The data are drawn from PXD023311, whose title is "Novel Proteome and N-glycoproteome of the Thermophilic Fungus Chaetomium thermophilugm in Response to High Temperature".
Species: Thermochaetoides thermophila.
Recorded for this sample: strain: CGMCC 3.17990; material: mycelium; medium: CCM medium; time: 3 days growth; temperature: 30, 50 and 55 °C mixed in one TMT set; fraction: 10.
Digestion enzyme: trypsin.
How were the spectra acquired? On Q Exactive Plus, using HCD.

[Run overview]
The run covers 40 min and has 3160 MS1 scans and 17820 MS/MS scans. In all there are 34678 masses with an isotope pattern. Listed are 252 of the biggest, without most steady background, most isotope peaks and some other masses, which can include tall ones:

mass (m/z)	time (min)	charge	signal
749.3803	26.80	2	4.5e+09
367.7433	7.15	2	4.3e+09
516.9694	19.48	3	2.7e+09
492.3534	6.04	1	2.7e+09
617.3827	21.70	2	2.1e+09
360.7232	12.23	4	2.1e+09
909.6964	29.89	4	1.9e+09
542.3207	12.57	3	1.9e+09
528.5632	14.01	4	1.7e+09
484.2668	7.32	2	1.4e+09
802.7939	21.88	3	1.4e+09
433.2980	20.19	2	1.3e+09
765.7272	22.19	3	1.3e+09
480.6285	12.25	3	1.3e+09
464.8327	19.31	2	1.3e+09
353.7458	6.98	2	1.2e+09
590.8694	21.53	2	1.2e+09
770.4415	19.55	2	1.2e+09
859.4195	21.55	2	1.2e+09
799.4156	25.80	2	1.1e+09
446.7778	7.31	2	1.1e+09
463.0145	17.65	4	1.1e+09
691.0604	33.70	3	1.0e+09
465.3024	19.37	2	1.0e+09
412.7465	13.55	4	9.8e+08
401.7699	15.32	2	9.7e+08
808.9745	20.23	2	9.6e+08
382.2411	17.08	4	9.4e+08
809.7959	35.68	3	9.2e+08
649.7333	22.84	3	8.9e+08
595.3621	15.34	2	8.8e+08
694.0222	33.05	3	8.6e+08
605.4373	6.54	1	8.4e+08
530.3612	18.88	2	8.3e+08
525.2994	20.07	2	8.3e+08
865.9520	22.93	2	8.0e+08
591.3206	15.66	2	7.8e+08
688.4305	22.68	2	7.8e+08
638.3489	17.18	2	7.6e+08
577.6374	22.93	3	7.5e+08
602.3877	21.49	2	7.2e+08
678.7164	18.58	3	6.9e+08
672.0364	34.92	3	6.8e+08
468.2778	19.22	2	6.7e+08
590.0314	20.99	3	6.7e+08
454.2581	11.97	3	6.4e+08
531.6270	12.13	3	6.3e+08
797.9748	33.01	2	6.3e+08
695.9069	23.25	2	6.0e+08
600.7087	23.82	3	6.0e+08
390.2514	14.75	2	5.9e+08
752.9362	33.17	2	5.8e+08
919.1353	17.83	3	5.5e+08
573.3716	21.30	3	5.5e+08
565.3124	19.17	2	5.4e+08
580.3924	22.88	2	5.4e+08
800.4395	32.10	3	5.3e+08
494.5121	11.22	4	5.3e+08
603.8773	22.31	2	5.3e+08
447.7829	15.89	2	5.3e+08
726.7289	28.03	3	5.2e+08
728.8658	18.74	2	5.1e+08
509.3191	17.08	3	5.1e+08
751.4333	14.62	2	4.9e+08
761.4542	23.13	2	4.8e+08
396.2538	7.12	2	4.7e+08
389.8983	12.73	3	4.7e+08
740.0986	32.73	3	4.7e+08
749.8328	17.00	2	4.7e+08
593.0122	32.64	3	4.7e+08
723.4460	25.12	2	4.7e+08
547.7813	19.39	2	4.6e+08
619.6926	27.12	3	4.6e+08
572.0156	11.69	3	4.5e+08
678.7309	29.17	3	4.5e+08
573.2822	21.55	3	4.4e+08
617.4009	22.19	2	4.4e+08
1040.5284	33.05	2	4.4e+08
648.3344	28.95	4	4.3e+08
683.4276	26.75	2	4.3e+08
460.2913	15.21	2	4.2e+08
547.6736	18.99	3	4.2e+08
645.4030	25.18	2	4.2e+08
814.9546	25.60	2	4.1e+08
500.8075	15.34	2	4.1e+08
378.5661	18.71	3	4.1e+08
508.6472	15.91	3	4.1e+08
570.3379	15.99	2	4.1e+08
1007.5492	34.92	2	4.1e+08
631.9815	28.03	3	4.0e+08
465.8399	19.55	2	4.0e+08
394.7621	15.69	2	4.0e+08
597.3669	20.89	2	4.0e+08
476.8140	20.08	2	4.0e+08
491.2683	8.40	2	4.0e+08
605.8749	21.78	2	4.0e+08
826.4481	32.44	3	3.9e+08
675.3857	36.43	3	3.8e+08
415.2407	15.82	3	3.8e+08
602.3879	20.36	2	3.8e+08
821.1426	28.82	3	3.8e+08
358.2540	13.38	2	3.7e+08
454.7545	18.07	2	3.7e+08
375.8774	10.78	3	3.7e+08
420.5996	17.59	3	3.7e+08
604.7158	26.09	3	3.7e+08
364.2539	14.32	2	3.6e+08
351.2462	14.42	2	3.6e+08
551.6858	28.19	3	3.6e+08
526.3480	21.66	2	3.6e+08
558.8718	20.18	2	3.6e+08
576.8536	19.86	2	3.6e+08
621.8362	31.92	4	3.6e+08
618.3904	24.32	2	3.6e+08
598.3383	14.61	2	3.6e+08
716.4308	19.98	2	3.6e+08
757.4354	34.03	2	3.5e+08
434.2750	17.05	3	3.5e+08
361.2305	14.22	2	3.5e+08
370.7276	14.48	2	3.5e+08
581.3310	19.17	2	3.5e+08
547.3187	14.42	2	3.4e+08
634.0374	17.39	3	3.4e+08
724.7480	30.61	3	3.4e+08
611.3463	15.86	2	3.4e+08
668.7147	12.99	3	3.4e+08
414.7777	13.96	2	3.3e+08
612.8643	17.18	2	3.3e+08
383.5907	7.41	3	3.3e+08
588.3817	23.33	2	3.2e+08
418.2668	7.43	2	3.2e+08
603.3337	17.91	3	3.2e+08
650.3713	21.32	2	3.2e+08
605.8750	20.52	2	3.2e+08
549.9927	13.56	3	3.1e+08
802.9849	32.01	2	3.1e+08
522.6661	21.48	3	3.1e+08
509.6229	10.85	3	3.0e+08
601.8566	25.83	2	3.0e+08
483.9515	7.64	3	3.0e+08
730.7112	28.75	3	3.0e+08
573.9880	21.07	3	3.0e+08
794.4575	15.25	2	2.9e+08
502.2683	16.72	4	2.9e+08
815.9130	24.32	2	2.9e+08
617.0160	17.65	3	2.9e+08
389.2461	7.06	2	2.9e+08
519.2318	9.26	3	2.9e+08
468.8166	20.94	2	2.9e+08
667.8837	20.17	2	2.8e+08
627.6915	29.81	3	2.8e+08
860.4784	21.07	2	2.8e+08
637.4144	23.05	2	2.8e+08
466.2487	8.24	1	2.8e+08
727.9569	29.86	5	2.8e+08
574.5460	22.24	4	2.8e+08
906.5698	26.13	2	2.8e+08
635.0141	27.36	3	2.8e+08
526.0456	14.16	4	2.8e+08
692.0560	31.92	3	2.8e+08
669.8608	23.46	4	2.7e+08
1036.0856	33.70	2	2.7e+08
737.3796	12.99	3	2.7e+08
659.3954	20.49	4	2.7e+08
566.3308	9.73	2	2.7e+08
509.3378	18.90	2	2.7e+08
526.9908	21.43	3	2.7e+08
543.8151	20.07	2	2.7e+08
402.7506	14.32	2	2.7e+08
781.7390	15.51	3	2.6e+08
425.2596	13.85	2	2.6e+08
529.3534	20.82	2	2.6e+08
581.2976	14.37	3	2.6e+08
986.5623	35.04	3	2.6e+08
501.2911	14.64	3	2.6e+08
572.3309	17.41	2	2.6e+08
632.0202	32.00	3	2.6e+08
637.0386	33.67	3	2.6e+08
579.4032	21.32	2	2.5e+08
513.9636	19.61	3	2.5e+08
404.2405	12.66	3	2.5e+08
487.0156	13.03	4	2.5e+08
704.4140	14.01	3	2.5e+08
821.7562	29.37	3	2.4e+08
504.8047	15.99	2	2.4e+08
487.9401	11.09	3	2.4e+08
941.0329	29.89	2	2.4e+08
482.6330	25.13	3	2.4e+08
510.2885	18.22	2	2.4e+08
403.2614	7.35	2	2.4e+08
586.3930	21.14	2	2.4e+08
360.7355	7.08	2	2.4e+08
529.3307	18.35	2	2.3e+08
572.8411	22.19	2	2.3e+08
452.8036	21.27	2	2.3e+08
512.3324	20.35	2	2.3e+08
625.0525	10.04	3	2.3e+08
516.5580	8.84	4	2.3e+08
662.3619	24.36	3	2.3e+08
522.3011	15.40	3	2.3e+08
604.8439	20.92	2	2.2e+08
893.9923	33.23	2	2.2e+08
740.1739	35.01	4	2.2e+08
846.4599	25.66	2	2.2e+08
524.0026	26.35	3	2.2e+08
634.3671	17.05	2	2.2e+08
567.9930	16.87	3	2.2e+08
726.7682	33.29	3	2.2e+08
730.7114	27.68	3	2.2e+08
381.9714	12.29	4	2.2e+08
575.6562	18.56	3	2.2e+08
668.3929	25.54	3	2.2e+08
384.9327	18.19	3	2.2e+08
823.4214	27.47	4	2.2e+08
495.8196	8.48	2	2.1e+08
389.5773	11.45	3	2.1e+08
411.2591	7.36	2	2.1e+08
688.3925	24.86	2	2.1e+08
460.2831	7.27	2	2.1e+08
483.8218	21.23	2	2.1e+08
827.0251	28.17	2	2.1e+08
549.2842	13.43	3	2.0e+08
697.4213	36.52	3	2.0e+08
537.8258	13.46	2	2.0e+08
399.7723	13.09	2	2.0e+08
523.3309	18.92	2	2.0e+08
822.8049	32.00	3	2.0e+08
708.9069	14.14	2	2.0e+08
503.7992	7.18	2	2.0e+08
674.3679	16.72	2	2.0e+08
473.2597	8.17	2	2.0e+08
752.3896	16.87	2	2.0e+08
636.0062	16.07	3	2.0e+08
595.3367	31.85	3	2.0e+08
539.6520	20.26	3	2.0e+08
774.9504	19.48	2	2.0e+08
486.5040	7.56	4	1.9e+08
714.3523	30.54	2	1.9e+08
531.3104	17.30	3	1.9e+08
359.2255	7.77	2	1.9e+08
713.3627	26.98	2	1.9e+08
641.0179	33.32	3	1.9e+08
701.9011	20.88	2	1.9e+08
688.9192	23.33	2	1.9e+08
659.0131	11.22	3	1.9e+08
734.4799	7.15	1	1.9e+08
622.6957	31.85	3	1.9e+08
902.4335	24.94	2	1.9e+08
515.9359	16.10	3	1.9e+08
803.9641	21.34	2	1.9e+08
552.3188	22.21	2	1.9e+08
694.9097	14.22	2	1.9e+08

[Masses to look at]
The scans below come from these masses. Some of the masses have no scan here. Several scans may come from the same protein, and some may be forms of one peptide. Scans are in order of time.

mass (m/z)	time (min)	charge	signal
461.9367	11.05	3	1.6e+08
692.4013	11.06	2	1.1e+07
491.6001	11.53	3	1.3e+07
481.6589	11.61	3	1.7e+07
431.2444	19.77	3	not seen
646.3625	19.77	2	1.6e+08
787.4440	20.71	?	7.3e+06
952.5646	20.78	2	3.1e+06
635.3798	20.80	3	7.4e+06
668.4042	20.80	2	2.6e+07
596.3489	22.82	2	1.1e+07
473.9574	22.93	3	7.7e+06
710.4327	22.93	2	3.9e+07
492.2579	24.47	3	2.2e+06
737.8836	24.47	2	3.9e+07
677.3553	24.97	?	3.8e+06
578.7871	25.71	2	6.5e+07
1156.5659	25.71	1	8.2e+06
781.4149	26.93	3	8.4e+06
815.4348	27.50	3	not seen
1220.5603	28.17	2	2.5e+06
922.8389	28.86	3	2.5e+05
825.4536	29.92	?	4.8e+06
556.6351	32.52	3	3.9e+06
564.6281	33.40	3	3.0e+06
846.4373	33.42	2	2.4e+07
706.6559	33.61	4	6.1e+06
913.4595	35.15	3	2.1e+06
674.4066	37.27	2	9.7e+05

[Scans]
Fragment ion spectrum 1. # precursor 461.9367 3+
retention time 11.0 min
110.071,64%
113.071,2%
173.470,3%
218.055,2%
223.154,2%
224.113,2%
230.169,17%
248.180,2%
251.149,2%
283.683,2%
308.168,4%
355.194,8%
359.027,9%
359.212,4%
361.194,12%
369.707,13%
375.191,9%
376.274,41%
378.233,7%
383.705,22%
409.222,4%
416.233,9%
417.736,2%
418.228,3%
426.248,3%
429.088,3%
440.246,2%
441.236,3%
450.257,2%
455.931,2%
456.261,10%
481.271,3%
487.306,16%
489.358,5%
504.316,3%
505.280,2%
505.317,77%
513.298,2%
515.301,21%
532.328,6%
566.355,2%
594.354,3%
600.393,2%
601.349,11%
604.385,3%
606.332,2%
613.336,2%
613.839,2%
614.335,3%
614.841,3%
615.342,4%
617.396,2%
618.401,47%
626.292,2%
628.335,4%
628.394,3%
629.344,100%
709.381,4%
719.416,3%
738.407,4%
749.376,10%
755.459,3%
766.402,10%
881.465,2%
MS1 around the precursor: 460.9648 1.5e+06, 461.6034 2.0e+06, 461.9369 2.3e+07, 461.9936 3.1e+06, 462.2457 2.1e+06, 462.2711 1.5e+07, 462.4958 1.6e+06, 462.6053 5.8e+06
Ions assigned: 376.274: y1 | 505.317: y2 | 618.401: y3 | 755.459: y4 | 378.233: y4 2+ | 513.298: y7 2+ | 359.212: b1 | 416.233: b2 | 515.301: b3 | 629.344: b4 | 766.402: b5 | 383.705: b5 2+ | 440.246: b6 2+ | 600.393: y3-H2O | 426.248: y5-H2O 2+ | 749.376: b5-NH3 | 375.191: b5-NH3 2+ | 487.306: a3 | 601.349: a4 | 738.407: a5 | 455.931: precursor-H2O 3+ | 456.261: precursor-NH3 3+ | 223.154: internal-HL-CO | 251.149: internal-HL | 110.071: immonium H | 230.169: tag ion
Sequence: (+229.16)-EGVNHLEK(+229.16)
Estimated probability: 99%
Could also be: none

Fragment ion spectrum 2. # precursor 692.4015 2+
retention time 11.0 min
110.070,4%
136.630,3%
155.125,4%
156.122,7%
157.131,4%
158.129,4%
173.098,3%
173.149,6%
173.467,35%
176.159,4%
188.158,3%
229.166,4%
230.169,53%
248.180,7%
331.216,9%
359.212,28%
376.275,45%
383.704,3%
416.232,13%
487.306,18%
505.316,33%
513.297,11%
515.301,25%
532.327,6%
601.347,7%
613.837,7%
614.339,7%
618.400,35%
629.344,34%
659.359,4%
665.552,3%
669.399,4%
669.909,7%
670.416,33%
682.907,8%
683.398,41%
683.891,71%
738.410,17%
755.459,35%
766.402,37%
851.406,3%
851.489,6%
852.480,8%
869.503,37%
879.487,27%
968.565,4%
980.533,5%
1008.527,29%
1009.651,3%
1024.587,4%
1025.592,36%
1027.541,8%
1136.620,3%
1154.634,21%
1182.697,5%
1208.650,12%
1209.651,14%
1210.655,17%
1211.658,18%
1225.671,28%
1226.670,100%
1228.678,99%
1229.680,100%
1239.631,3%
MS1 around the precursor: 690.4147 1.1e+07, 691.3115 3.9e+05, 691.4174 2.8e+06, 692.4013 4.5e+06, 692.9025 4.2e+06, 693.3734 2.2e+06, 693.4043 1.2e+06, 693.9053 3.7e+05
The same neutral mass as scan 1, in a different charge state and at about the same time. The peaks in common include scan 1's b4, b5, b5 2+, y1, y2, y3, y4 and y7 2+.
Ions assigned: 376.275: y1 | 505.316: y2 | 618.400: y3 | 755.459: y4 | 869.503: y5 | 968.565: y6 | 1025.592: y7 | 513.297: y7 2+ | 359.212: b1 | 416.232: b2 | 515.301: b3 | 629.344: b4 | 766.402: b5 | 383.704: b5 2+ | 879.487: b6 | 1008.527: b7 | 851.489: y5-H2O | 852.480: y5-NH3 | 331.216: a1 | 487.306: a3 | 601.347: a4 | 738.410: a5 | 980.533: a7 | 683.398: precursor-H2O 2+ | 683.891: precursor-NH3 2+ | 110.070: immonium H | 230.169: tag ion
Sequence: (+229.16)-EGVNHLEK(+229.16)
Estimated probability: 99%
Could also be: none

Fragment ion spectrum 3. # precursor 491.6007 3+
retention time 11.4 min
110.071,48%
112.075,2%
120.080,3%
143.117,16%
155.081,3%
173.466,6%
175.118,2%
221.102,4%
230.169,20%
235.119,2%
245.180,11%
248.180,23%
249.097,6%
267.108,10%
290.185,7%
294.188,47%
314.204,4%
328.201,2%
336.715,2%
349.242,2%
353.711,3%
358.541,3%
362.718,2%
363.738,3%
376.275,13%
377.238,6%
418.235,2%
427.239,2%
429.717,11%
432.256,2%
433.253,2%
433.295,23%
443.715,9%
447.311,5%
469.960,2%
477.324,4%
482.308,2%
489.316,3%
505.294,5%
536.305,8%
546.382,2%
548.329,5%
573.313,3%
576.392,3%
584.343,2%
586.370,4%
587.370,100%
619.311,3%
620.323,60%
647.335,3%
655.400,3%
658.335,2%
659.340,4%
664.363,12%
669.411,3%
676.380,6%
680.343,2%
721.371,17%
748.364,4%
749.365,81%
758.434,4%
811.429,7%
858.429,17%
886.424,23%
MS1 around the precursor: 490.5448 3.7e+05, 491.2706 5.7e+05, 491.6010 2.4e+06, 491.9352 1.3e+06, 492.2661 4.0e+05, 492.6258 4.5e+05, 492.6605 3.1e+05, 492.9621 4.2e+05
Ions assigned: 376.275: y1 | 433.295: y2 | 587.370: y4 | 294.188: y4 2+ | 362.718: y5 2+ | 427.239: y6 2+ | 377.238: b1 | 505.294: b2 | 620.323: b3 | 749.365: b4 | 886.424: b5 | 443.715: b5 2+ | 418.235: y6-H2O 2+ | 349.242: a1 | 721.371: a4 | 858.429: a5 | 155.081: internal-PG | 235.119: internal-HP | 249.097: internal-EH-H2O | 267.108: internal-EH | 110.071: immonium H | 120.080: immonium F | 230.169: tag ion
Sequence: (+229.16)-FQDEHPGGK(+229.16)
Estimated probability: 99%
Could also be: none

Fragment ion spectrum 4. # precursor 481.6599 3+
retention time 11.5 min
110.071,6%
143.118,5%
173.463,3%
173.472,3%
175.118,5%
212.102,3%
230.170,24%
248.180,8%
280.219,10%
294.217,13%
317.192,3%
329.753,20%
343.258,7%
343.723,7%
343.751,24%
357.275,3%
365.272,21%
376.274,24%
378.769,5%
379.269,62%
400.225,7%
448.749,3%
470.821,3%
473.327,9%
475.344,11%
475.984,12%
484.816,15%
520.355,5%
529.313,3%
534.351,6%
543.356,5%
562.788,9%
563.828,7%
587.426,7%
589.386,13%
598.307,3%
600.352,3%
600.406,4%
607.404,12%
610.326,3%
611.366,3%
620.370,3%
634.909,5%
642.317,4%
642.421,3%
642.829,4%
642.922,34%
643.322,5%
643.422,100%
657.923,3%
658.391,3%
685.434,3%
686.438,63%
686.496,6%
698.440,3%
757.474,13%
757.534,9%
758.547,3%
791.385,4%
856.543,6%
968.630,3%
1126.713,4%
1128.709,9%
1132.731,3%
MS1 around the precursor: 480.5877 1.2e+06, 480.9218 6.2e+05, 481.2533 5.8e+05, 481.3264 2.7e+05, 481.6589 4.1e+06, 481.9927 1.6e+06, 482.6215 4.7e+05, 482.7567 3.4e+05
Ions assigned: 376.274: y1 | 475.344: y2 | 589.386: y3 | 686.438: y4 | 343.723: y4 2+ | 757.474: y5 | 856.543: y6 | 587.426: b1 | 294.217: b1 2+ | 686.496: b2 | 343.751: b2 2+ | 757.534: b3 | 379.269: b3 2+ | 968.630: b5 | 484.816: b5 2+ | 534.351: b6 2+ | 475.984: precursor-NH3 3+ | 212.102: internal-PN | 230.170: tag ion
Sequence: (+229.16)-K(+229.16)VAPNVK(+229.16)
Estimated probability: 99%
Could also be: none

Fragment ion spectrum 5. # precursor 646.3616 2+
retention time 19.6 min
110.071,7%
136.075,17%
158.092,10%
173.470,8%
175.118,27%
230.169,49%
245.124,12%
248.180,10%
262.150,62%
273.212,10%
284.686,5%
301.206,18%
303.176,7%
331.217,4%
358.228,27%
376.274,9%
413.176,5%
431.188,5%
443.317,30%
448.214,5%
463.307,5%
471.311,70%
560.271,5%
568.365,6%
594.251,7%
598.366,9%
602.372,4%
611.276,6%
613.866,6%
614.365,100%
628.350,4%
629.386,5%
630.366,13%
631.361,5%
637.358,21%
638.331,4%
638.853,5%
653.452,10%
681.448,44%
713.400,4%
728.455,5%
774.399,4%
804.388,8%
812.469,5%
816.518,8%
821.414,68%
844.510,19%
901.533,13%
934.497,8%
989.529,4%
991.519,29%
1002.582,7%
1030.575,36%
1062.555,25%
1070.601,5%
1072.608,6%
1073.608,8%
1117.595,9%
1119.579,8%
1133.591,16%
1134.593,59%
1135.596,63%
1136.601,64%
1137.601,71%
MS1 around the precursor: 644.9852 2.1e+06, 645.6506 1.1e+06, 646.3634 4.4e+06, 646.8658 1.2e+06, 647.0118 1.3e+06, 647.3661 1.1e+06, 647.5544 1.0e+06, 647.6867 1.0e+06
Ions assigned: 175.118: y1 | 262.150: y2 | 448.214: y4 | 611.276: y5 | 821.414: y7 | 934.497: y8 | 991.519: y9 | 301.206: b1 | 358.228: b2 | 471.311: b3 | 568.365: b4 | 681.448: b5 | 844.510: b6 | 901.533: b7 | 1030.575: b8 | 158.092: y1-NH3 | 245.124: y2-NH3 | 431.188: y4-NH3 | 594.251: y5-NH3 | 804.388: y7-NH3 | 273.212: a1 | 443.317: a3 | 653.452: a5 | 816.518: a6 | 1002.582: a8 | 637.358: precursor-H2O 2+ | 560.271: internal-PLYGE | 136.075: immonium Y | 230.169: tag ion
Sequence: (+229.16)-AGLPLYGESR
Estimated probability: 99%
Could also be: none

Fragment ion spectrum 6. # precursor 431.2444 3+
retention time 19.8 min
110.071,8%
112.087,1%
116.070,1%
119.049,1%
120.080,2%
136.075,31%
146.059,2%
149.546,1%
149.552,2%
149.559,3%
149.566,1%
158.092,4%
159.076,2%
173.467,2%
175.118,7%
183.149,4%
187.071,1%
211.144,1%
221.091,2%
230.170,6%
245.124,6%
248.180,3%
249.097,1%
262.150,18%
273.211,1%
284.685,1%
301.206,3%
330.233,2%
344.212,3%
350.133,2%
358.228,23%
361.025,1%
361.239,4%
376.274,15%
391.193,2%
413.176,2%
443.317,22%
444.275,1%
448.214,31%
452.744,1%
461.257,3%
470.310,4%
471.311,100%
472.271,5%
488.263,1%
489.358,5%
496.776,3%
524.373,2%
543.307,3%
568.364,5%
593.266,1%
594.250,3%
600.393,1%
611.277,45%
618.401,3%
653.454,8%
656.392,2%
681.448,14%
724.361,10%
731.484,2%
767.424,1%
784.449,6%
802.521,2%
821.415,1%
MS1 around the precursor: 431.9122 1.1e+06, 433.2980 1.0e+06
Same neutral mass as scan 5, at another charge and at about the same time. Shared peaks include scan 5's b3, b4, b5, y1, y2, y4, y5 and y7.
Ions assigned: 175.118: y1 | 262.150: y2 | 391.193: y3 | 448.214: y4 | 611.277: y5 | 724.361: y6 | 821.415: y7 | 301.206: b1 | 358.228: b2 | 471.311: b3 | 568.364: b4 | 681.448: b5 | 158.092: y1-NH3 | 245.124: y2-NH3 | 593.266: y5-H2O | 594.250: y5-NH3 | 273.211: a1 | 330.233: a2 | 443.317: a3 | 653.454: a5 | 159.076: internal-GE-CO | 183.149: internal-LP-CO | 187.071: internal-GE | 211.144: internal-LP | 221.091: internal-YG | 350.133: internal-YGE | 112.087: immonium R-NH3 | 136.075: immonium Y | 230.170: tag ion
Sequence: (+229.16)-AGLPLYGESR
Estimated probability: 99%
Could also be: none

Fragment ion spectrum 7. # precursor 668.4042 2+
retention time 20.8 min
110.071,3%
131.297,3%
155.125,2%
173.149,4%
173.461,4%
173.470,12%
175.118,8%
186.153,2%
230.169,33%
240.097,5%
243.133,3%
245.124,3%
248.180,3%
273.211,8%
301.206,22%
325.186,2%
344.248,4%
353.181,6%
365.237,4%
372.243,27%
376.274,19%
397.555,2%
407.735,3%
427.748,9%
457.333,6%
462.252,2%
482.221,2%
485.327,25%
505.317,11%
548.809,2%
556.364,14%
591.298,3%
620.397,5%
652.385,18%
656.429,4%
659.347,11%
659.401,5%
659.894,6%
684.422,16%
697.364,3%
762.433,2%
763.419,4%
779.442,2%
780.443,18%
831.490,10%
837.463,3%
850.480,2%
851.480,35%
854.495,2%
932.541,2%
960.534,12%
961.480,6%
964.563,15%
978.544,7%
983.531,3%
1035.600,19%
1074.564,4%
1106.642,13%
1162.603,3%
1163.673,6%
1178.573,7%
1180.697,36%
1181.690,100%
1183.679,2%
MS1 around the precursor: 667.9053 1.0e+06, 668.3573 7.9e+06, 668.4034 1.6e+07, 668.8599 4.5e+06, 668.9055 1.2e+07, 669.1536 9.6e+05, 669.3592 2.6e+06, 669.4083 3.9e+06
Ions assigned: 376.274: y1 | 505.317: y2 | 652.385: y3 | 780.443: y4 | 851.480: y5 | 964.563: y6 | 1035.600: y7 | 301.206: b1 | 372.243: b2 | 485.327: b3 | 556.364: b4 | 684.422: b5 | 831.490: b6 | 960.534: b7 | 762.433: y4-H2O | 763.419: y4-NH3 | 273.211: a1 | 344.248: a2 | 457.333: a3 | 656.429: a5 | 932.541: a7 | 659.401: precursor-H2O 2+ | 659.894: precursor-NH3 2+ | 230.169: tag ion
Sequence: (+229.16)-AAIAQFEK(+229.16)
Estimated probability: 99%
Could also be: none

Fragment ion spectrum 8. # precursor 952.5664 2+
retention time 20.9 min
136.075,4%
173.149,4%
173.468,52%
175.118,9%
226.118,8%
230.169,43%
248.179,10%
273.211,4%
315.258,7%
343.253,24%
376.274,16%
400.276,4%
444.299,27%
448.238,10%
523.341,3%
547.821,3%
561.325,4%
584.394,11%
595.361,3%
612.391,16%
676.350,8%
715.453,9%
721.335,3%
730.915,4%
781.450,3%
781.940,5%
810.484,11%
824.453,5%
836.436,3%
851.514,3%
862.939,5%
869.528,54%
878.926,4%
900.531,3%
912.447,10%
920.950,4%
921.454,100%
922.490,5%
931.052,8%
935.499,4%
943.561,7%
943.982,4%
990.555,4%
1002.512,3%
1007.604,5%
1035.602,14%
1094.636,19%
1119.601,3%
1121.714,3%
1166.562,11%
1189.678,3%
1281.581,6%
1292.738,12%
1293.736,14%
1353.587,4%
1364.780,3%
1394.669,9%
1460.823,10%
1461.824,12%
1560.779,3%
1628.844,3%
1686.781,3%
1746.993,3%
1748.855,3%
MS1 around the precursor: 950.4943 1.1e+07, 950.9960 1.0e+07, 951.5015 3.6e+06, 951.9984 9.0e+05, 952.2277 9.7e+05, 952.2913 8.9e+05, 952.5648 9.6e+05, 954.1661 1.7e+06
Ions assigned: 376.274: y1 | 715.453: y4 | 869.528: y6 | 1094.636: y8 | 547.821: y8 2+ | 1292.738: y10 | 1460.823: y12 | 730.915: y12 2+ | 343.253: b1 | 444.299: b2 | 612.391: b4 | 810.484: b6 | 1035.602: b8 | 1189.678: b10 | 851.514: y6-H2O | 523.341: b3-H2O | 315.258: a1 | 584.394: a4 | 1007.604: a8 | 943.561: precursor-H2O 2+ | 230.169: tag ion | 1293.736: y10 isotope | 1461.824: y12 isotope
Sequence: (+229.16)-LTPAPTPQPGPLEK(+229.16)
Estimated probability: 99%
Could also be: none

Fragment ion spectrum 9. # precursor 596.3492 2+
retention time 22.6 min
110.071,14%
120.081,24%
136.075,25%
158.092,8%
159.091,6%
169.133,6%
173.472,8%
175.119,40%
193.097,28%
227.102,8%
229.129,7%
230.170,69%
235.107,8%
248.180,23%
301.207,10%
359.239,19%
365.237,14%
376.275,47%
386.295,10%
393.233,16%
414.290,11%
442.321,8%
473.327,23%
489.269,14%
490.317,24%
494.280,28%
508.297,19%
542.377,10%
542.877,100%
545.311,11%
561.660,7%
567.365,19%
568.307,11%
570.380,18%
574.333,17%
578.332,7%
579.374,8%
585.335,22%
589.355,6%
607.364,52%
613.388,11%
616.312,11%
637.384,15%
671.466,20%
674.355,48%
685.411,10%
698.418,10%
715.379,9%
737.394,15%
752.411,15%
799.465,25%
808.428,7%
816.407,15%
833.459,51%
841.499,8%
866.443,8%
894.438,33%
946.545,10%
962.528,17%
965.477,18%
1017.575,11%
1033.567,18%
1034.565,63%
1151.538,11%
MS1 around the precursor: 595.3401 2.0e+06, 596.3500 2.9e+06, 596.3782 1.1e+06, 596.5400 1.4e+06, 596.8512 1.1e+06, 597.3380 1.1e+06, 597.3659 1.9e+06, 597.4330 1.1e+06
Ions assigned: 175.119: y1 | 359.239: y3 | 585.335: y5 | 698.418: y6 | 799.465: y7 | 393.233: b1 | 494.280: b2 | 607.364: b3 | 833.459: b5 | 946.545: b6 | 1017.575: b7 | 158.092: y1-NH3 | 229.129: y2-NH3 | 568.307: y5-NH3 | 589.355: b3-H2O | 365.237: a1 | 579.374: a3 | 136.075: immonium Y | 230.170: tag ion
Sequence: (+229.16)-YTIPELAR
Estimated probability: 99%
Could also be: none

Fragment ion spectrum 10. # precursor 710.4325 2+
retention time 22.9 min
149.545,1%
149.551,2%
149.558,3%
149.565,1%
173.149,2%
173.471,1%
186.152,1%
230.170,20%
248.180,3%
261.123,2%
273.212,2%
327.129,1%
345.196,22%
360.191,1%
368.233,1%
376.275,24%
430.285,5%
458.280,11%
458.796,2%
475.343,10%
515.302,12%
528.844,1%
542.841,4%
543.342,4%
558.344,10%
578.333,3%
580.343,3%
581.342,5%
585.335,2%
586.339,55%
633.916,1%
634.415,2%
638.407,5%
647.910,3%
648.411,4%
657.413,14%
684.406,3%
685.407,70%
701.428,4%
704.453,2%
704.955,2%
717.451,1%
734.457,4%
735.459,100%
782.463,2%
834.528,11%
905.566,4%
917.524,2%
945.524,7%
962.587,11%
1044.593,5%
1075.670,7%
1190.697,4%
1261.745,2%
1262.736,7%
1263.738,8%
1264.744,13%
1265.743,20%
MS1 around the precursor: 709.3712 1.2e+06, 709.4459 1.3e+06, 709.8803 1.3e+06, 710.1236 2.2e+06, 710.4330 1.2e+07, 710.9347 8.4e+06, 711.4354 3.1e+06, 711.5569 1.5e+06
Ions assigned: 376.275: y1 | 475.343: y2 | 638.407: y3 | 735.459: y4 | 368.233: y4 2+ | 834.528: y5 | 905.566: y6 | 962.587: y7 | 1075.670: y8 | 345.196: b1 | 458.280: b2 | 515.302: b3 | 586.339: b4 | 685.407: b5 | 782.463: b6 | 945.524: b7 | 1044.593: b8 | 717.451: y4-H2O | 430.285: a2 | 558.344: a4 | 657.413: a5 | 917.524: a7 | 701.428: precursor-H2O 2+ | 261.123: internal-PY | 360.191: internal-VPY | 230.170: tag ion
Sequence: (+229.16)-DLGAVPYVK(+229.16)
Estimated probability: 99%
Could also be: none

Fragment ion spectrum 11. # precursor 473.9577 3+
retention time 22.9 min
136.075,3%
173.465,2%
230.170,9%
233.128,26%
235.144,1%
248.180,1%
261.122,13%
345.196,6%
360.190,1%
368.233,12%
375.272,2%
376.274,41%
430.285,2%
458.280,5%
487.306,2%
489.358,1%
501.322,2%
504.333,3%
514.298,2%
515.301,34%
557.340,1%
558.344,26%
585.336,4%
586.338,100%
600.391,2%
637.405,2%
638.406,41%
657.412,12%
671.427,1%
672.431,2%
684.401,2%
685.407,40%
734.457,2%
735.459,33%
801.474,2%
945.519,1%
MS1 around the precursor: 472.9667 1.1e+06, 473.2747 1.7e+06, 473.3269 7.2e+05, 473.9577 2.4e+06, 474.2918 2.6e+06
The same neutral mass as scan 10, at another charge and at about the same time. Recurring here: scan 10's b3, b4, b5, b7, y1, y3, y4 and y4 2+.
Ions assigned: 376.274: y1 | 638.406: y3 | 735.459: y4 | 368.233: y4 2+ | 345.196: b1 | 458.280: b2 | 515.301: b3 | 586.338: b4 | 685.407: b5 | 945.519: b7 | 430.285: a2 | 487.306: a3 | 558.344: a4 | 657.412: a5 | 233.128: internal-PY-CO | 261.122: internal-PY | 360.190: internal-VPY | 136.075: immonium Y | 230.170: tag ion
Sequence: (+229.16)-DLGAVPYVK(+229.16)
Estimated probability: 99%
Could also be: none

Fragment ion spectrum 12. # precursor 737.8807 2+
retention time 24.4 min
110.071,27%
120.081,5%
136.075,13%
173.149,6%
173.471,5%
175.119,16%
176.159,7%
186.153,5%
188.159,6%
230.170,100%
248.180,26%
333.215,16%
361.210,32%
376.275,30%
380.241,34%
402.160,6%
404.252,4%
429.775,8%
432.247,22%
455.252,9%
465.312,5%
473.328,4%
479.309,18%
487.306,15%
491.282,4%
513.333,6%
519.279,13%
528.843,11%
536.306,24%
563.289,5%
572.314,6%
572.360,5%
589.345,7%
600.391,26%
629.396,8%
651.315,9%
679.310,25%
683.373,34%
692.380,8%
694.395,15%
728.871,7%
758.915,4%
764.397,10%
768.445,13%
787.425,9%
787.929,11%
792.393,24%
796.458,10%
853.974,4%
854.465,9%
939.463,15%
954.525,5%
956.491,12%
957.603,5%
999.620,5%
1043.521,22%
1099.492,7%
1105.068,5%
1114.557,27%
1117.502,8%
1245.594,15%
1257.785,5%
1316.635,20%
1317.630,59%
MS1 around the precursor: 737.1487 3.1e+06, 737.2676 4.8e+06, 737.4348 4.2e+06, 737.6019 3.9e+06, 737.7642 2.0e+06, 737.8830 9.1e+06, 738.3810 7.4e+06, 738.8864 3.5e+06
Ions assigned: 376.275: y1 | 536.306: y2 | 683.373: y3 | 796.458: y4 | 956.491: y5 | 1043.521: y6 | 1114.557: y7 | 361.210: b1 | 432.247: b2 | 519.279: b3 | 679.310: b4 | 792.393: b5 | 939.463: b6 | 1099.492: b7 | 333.215: a1 | 404.252: a2 | 491.282: a3 | 651.315: a4 | 764.397: a5 | 728.871: precursor-H2O 2+ | 120.081: immonium F | 230.170: tag ion
Sequence: (+229.16)-MASC(+57.02)IFC(+57.02)K(+229.16)
Estimated probability: 99%
Could also be: none

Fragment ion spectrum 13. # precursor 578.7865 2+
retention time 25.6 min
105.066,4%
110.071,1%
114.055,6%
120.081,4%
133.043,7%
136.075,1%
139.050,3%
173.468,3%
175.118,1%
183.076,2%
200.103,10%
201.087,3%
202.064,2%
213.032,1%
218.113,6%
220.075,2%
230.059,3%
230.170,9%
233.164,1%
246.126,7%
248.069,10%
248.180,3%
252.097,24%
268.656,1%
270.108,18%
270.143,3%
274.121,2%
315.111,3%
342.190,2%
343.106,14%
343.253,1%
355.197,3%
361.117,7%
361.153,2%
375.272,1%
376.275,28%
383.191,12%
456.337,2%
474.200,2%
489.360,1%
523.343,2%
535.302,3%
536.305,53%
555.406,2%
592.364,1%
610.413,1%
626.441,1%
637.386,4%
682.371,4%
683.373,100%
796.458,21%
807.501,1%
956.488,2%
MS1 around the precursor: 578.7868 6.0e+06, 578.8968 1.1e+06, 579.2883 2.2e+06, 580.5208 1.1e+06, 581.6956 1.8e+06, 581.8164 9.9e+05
Relative to scan 12, this peptide measures about 318.19 Da lighter. Shared peaks include that scan's y1, y2, y3, y4 and y5. Shifted by that mass: that scan's b2 to 114.055 (b1 here), b3 to 201.087 (b2 here), b4 to 361.117 (b3 here), b5 to 474.200 (b4 here).
Ions assigned: 376.275: y1 | 536.305: y2 | 683.373: y3 | 796.458: y4 | 956.488: y5 | 114.055: b1 | 201.087: b2 | 361.117: b3 | 474.200: b4 | 183.076: b2-H2O | 343.106: b3-H2O | 220.075: internal-SC(+57.02)-CO | 230.059: internal-SC(+57.02)-H2O | 246.126: internal-C(+57.02)I-CO | 248.069: internal-SC(+57.02) | 274.121: internal-C(+57.02)I | 361.153: internal-SC(+57.02)I | 120.081: immonium F | 133.043: immonium C(cam) | 230.170: tag ion
Sequence: (+42.01)-ASC(+57.02)IFC(+57.02)K(+229.16)
Estimated probability: 99%
Could also be: none

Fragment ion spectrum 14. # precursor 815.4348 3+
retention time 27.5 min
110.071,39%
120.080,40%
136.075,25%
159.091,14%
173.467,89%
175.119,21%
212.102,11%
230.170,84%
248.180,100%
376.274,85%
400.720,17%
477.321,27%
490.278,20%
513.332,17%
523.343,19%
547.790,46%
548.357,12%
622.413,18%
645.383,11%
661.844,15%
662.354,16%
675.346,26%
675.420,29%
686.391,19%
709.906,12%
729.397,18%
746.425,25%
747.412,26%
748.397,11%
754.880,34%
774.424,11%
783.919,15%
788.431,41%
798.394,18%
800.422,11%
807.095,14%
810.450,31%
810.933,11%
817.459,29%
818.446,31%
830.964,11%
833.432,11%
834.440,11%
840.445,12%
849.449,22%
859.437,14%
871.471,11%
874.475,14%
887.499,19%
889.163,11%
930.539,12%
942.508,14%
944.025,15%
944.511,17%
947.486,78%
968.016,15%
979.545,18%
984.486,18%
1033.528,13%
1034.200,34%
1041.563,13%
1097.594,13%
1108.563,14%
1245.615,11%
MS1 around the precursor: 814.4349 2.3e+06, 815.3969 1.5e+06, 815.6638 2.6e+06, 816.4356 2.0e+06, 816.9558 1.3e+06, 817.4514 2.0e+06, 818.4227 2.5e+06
Ions assigned: 376.274: y1 | 477.321: y2 | 548.357: y3 | 810.450: y5 | 1097.594: y8 | 675.346: b5 | 788.431: b6 | 887.499: b7 | 1245.615: b10 | 120.080: immonium F | 230.170: tag ion
Sequence: (+229.16)-SGSVDIVNDEVTSVDFATK(+229.16) as its M+3 isotope
Estimated probability: 99%
Could also be: none

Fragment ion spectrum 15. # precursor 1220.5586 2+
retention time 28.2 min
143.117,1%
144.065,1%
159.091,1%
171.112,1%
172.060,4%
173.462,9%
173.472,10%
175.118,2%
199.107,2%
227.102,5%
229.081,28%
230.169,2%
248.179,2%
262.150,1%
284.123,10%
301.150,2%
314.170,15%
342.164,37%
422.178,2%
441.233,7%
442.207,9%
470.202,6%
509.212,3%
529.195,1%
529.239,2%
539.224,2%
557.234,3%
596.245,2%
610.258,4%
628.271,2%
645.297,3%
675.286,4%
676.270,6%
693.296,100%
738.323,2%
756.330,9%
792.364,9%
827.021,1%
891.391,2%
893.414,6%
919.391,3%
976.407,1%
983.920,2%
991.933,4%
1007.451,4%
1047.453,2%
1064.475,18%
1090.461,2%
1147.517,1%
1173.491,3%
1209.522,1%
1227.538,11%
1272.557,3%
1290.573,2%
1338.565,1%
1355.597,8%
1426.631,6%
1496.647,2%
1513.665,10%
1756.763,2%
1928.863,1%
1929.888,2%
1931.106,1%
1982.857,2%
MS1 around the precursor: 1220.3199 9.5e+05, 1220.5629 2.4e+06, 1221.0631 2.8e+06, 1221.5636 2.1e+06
Ions assigned: -
Sequence: unidentified

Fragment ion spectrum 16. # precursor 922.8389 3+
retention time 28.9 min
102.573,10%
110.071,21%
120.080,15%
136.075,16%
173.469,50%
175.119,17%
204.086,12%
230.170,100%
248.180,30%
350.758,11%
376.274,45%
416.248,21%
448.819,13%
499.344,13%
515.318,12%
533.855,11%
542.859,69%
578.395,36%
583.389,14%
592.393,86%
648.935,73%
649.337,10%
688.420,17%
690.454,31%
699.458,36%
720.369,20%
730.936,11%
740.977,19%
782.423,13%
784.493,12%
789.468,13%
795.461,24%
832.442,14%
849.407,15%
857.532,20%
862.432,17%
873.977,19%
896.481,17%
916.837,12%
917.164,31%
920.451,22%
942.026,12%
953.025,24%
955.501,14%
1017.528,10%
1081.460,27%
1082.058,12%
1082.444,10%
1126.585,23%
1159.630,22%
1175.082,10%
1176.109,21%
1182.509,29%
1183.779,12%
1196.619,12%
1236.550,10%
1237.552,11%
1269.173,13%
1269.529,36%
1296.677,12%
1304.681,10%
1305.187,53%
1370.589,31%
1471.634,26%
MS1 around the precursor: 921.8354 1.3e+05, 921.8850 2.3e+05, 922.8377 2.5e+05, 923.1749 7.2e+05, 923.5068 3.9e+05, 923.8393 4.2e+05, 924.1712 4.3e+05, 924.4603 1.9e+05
Ions assigned: 175.119: y1 | 649.337: y5 | 720.369: y6 | 849.407: y7 | 920.451: y8 | 350.758: b2 2+ | 448.819: b4 2+ | 499.344: b5 2+ | 542.859: b6 2+ | 1183.779: b7 | 592.393: b7 2+ | 648.935: b8 2+ | 699.458: b9 2+ | 533.855: b6-H2O 2+ | 583.389: b7-H2O 2+ | 690.454: b9-H2O 2+ | 740.977: b10-H2O 2+ | 784.493: b11-H2O 2+ | 916.837: precursor-H2O 3+ | 917.164: precursor-NH3 3+ | 230.170: tag ion
Sequence: (+229.16)-LK(+229.16)PVTSVLTTSTC(+57.02)AEAIETMR
Estimated probability: 99%
Could also be: none

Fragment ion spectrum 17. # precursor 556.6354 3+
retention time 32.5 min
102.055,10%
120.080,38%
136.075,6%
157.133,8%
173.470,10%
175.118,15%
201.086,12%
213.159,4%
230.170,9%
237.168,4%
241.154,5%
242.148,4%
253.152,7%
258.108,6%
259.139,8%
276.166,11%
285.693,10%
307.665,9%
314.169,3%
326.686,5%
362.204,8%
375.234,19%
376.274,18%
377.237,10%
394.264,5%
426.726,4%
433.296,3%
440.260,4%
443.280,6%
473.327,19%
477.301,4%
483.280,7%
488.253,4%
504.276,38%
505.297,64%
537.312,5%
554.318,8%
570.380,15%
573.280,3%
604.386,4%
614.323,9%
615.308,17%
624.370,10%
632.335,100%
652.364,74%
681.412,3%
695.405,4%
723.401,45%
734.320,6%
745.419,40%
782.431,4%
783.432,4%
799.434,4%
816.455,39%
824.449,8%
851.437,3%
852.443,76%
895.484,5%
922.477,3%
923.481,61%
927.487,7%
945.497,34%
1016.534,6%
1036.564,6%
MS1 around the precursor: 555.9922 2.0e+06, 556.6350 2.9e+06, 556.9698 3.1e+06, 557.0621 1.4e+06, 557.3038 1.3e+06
Ions assigned: 175.118: y1 | 276.166: y2 | 375.234: y3 | 504.276: y4 | 632.335: y5 | 745.419: y6 | 816.455: y7 | 945.497: y8 | 1016.534: y9 | 377.237: b1 | 505.297: b2 | 652.364: b3 | 723.401: b4 | 852.443: b5 | 923.481: b6 | 1036.564: b7 | 259.139: y2-NH3 | 614.323: y5-H2O | 615.308: y5-NH3 | 307.665: y5-H2O 2+ | 799.434: y7-NH3 | 927.487: y8-H2O | 477.301: a2 | 624.370: a3 | 695.405: a4 | 824.449: a5 | 895.484: a6 | 201.086: internal-AE | 242.148: internal-IQ | 258.108: internal-QE | 314.169: internal-EAI | 102.055: immonium E | 120.080: immonium F | 230.170: tag ion
Sequence: (+229.16)-FQFAEAIQEVTR
Estimated probability: 99%
Could also be: none

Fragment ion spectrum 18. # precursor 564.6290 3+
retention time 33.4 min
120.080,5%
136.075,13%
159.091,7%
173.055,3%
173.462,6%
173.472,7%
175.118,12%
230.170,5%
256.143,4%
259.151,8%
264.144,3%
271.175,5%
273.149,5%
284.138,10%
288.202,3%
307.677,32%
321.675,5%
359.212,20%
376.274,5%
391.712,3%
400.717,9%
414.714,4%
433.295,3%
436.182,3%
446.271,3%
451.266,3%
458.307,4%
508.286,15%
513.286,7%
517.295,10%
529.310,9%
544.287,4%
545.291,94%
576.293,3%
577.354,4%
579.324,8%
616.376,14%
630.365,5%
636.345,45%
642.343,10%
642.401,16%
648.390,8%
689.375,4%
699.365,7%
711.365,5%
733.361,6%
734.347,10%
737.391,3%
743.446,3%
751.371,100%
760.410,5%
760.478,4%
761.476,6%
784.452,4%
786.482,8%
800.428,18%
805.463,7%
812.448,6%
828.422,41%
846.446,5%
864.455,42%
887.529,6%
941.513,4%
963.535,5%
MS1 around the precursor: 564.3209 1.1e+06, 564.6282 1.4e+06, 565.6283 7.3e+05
Ions assigned: 175.118: y1 | 288.202: y2 | 451.266: y3 | 508.286: y4 | 579.324: y5 | 636.345: y6 | 751.371: y7 | 864.455: y8 | 359.212: b1 | 545.291: b2 | 642.343: b3 | 828.422: b4 | 941.513: b5 | 271.175: y2-NH3 | 734.347: y7-NH3 | 517.295: a2 | 800.428: a4 | 173.055: internal-N(+0.98)G | 256.143: internal-WP-CO | 284.138: internal-WP | 136.075: immonium Y | 159.091: immonium W | 230.170: tag ion
Sequence: (+229.16)-EWPWLN(+0.98)GAGYLR
Estimated probability: 99%
Could also be: none

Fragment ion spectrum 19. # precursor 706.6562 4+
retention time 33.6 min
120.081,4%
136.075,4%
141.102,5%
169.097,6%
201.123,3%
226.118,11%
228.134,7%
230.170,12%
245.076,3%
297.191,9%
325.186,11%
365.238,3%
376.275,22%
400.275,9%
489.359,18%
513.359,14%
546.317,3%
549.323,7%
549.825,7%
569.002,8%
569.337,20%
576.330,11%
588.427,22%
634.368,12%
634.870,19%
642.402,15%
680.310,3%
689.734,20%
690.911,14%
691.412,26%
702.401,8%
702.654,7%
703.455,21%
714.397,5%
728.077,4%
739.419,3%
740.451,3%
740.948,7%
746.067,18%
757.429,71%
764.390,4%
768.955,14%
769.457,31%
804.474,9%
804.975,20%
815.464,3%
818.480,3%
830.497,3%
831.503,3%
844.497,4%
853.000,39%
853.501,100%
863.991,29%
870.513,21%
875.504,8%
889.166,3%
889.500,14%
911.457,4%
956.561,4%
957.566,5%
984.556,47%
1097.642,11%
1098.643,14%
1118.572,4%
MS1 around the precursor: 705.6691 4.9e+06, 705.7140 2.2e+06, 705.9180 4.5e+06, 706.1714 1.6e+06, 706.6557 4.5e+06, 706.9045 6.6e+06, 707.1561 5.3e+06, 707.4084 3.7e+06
Ions assigned: -
Sequence: none found

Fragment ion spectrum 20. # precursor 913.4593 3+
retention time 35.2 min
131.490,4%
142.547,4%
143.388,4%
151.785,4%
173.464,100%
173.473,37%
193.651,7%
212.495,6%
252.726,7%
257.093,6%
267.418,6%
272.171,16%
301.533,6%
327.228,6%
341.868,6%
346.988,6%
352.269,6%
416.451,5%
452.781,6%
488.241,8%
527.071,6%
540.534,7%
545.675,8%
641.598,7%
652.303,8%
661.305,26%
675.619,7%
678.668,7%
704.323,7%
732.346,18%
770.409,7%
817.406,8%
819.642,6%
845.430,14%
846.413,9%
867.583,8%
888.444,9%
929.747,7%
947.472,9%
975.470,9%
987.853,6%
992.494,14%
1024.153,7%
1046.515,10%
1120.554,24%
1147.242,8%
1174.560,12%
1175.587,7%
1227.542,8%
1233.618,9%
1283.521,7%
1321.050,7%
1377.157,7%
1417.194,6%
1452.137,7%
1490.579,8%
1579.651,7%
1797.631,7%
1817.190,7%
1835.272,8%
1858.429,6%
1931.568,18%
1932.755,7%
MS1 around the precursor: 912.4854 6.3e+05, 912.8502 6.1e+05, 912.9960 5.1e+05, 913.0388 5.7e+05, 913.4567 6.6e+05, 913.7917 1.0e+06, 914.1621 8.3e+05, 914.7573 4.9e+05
Ions assigned: 272.171: y2 | 732.346: y6 | 845.430: y7 | 992.494: y8 | 1120.554: y9 | 817.406: b5 | 888.444: b6 | 975.470: b7 | 1046.515: b8 | 1174.560: b9 | 488.241: y8-NH3 2+
Sequence: (+229.16)-VNMQDASAQM(+15.99)ALLQFISC(+57.02)NVPR
Estimated probability: 99%
Could also be: none

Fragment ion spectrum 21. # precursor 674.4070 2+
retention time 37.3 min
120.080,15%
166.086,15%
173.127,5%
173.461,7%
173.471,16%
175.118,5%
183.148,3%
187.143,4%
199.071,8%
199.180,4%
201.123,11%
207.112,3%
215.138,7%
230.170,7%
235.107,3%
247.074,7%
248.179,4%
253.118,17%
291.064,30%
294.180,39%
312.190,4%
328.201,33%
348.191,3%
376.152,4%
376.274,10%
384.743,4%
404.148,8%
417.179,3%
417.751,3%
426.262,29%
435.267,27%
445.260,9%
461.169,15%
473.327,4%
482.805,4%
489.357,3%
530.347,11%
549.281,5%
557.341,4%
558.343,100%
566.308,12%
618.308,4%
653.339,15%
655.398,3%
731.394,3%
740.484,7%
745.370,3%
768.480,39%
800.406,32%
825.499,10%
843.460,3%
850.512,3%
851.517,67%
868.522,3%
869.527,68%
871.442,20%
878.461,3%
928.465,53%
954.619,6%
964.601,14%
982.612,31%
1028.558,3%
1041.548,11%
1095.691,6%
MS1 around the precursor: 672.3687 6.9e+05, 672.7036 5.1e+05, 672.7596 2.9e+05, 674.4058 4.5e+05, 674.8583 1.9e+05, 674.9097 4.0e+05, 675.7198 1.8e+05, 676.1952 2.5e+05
Ions assigned: 166.086: y1 | 253.118: y2 | 445.260: b2 | 558.343: b3 | 655.398: b4 | 768.480: b5 | 869.527: b6 | 982.612: b7 | 1095.691: b8 | 235.107: y2-H2O | 348.191: y3-H2O | 851.517: b6-H2O | 964.601: b7-H2O | 530.347: a3 | 740.484: a5 | 954.619: a7 | 173.127: internal-LS-CO | 187.143: internal-IT-CO | 201.123: internal-LS | 215.138: internal-IT | 294.180: internal-PIT-H2O | 312.190: internal-PIT | 120.080: immonium F | 230.170: tag ion
Sequence: (+229.16)-TNLPITLLSF
Estimated probability: 99%
Could also be: none

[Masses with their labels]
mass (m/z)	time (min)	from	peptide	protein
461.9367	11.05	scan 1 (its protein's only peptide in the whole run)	(+229.16)-EGVNHLEK(+229.16)	Uncharacterized protein (G0SEZ1) (rests on one peptide)
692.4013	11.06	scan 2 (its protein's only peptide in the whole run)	(+229.16)-EGVNHLEK(+229.16)	Uncharacterized protein (G0SEZ1) (rests on one peptide)
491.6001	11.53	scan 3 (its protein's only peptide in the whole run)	(+229.16)-FQDEHPGGK(+229.16)	Acyl-CoA dehydrogenase-like protein (G0S2B4) (rests on one peptide)
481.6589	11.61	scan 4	(+229.16)-K(+229.16)VAPNVK(+229.16)	3-isopropylmalate dehydratase (G0S3Q4)
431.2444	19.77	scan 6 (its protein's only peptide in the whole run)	(+229.16)-AGLPLYGESR	NADH-ubiquinone oxidoreductase-like protein (G0S0S8) (rests on one peptide)
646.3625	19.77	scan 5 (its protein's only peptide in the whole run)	(+229.16)-AGLPLYGESR	NADH-ubiquinone oxidoreductase-like protein (G0S0S8) (rests on one peptide)
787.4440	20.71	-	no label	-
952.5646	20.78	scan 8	(+229.16)-LTPAPTPQPGPLEK(+229.16)	Uncharacterized protein (G0S0W9)
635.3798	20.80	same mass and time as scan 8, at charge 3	(+229.16)-LTPAPTPQPGPLEK(+229.16)	Uncharacterized protein (G0S0W9)
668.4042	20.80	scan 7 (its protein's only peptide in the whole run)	(+229.16)-AAIAQFEK(+229.16)	Short chain dehydrogenase-like protein (G0S1U4) (rests on one peptide)
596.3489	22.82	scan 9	(+229.16)-YTIPELAR	Aconitate hydratase, mitochondrial (G0SE79)
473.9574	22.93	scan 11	(+229.16)-DLGAVPYVK(+229.16)	amidase (G0SD75)
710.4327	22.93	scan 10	(+229.16)-DLGAVPYVK(+229.16)	amidase (G0SD75)
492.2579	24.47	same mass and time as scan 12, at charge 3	(+229.16)-MASC(+57.02)IFC(+57.02)K(+229.16)	Adenosine 5'-monophosphoramidase HNT1 (G0S2K6)
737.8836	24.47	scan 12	(+229.16)-MASC(+57.02)IFC(+57.02)K(+229.16)	Adenosine 5'-monophosphoramidase HNT1 (G0S2K6)
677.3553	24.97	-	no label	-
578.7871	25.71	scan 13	(+42.01)-ASC(+57.02)IFC(+57.02)K(+229.16)	Adenosine 5'-monophosphoramidase HNT1 (G0S2K6)
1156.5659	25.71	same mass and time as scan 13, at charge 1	(+42.01)-ASC(+57.02)IFC(+57.02)K(+229.16)	Adenosine 5'-monophosphoramidase HNT1 (G0S2K6)
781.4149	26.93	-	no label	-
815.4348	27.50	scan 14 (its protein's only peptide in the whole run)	(+229.16)-SGSVDIVNDEVTSVDFATK(+229.16) as its M+3 isotope	Putative 2 iron, 2 sulfur cluster binding protein (G0S9X8) (rests on one peptide)
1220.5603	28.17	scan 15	no label	-
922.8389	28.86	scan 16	(+229.16)-LK(+229.16)PVTSVLTTSTC(+57.02)AEAIETMR	Cystathionine beta-synthase (G0S402)
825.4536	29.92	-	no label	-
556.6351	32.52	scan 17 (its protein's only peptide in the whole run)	(+229.16)-FQFAEAIQEVTR	Galactose-1-phosphate uridylyltransferase (G0S7B3) (rests on one peptide)
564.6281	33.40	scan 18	(+229.16)-EWPWLN(+0.98)GAGYLR	3-isopropylmalate dehydratase (G0S3Q4)
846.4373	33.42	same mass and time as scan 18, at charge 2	(+229.16)-EWPWLN(+0.98)GAGYLR	3-isopropylmalate dehydratase (G0S3Q4)
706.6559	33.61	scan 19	no label	-
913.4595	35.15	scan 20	(+229.16)-VNMQDASAQM(+15.99)ALLQFISC(+57.02)NVPR	Aconitate hydratase, mitochondrial (G0SE79)
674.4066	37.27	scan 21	(+229.16)-TNLPITLLSF	amidase (G0SD75)

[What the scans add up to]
- Scans 4 and 18: 2 peptides of 3-isopropylmalate dehydratase (CTHT_0030240, G0S3Q4, Chaetomium thermophilum). These scans cover residues 379-385 and 742-753 of its 783 residues.
- Scans 9 and 20: 2 peptides of Aconitate hydratase, mitochondrial (CTHT_0062780, G0SE79, Chaetomium thermophilum). These scans cover residues 106-127 and 666-673 of its 812 residues.
- Scans 10, 11 and 21: 2 peptides of amidase (CTHT_0059210, G0SD75, Chaetomium thermophilum). These scans cover residues 152-170 of its 561 residues.
- Scans 12 and 13: 2 peptides of Adenosine 5'-monophosphoramidase HNT1 (CTHT_0017560, G0S2K6, Chaetomium thermophilum). These scans cover residues 1-8 of its 136 residues.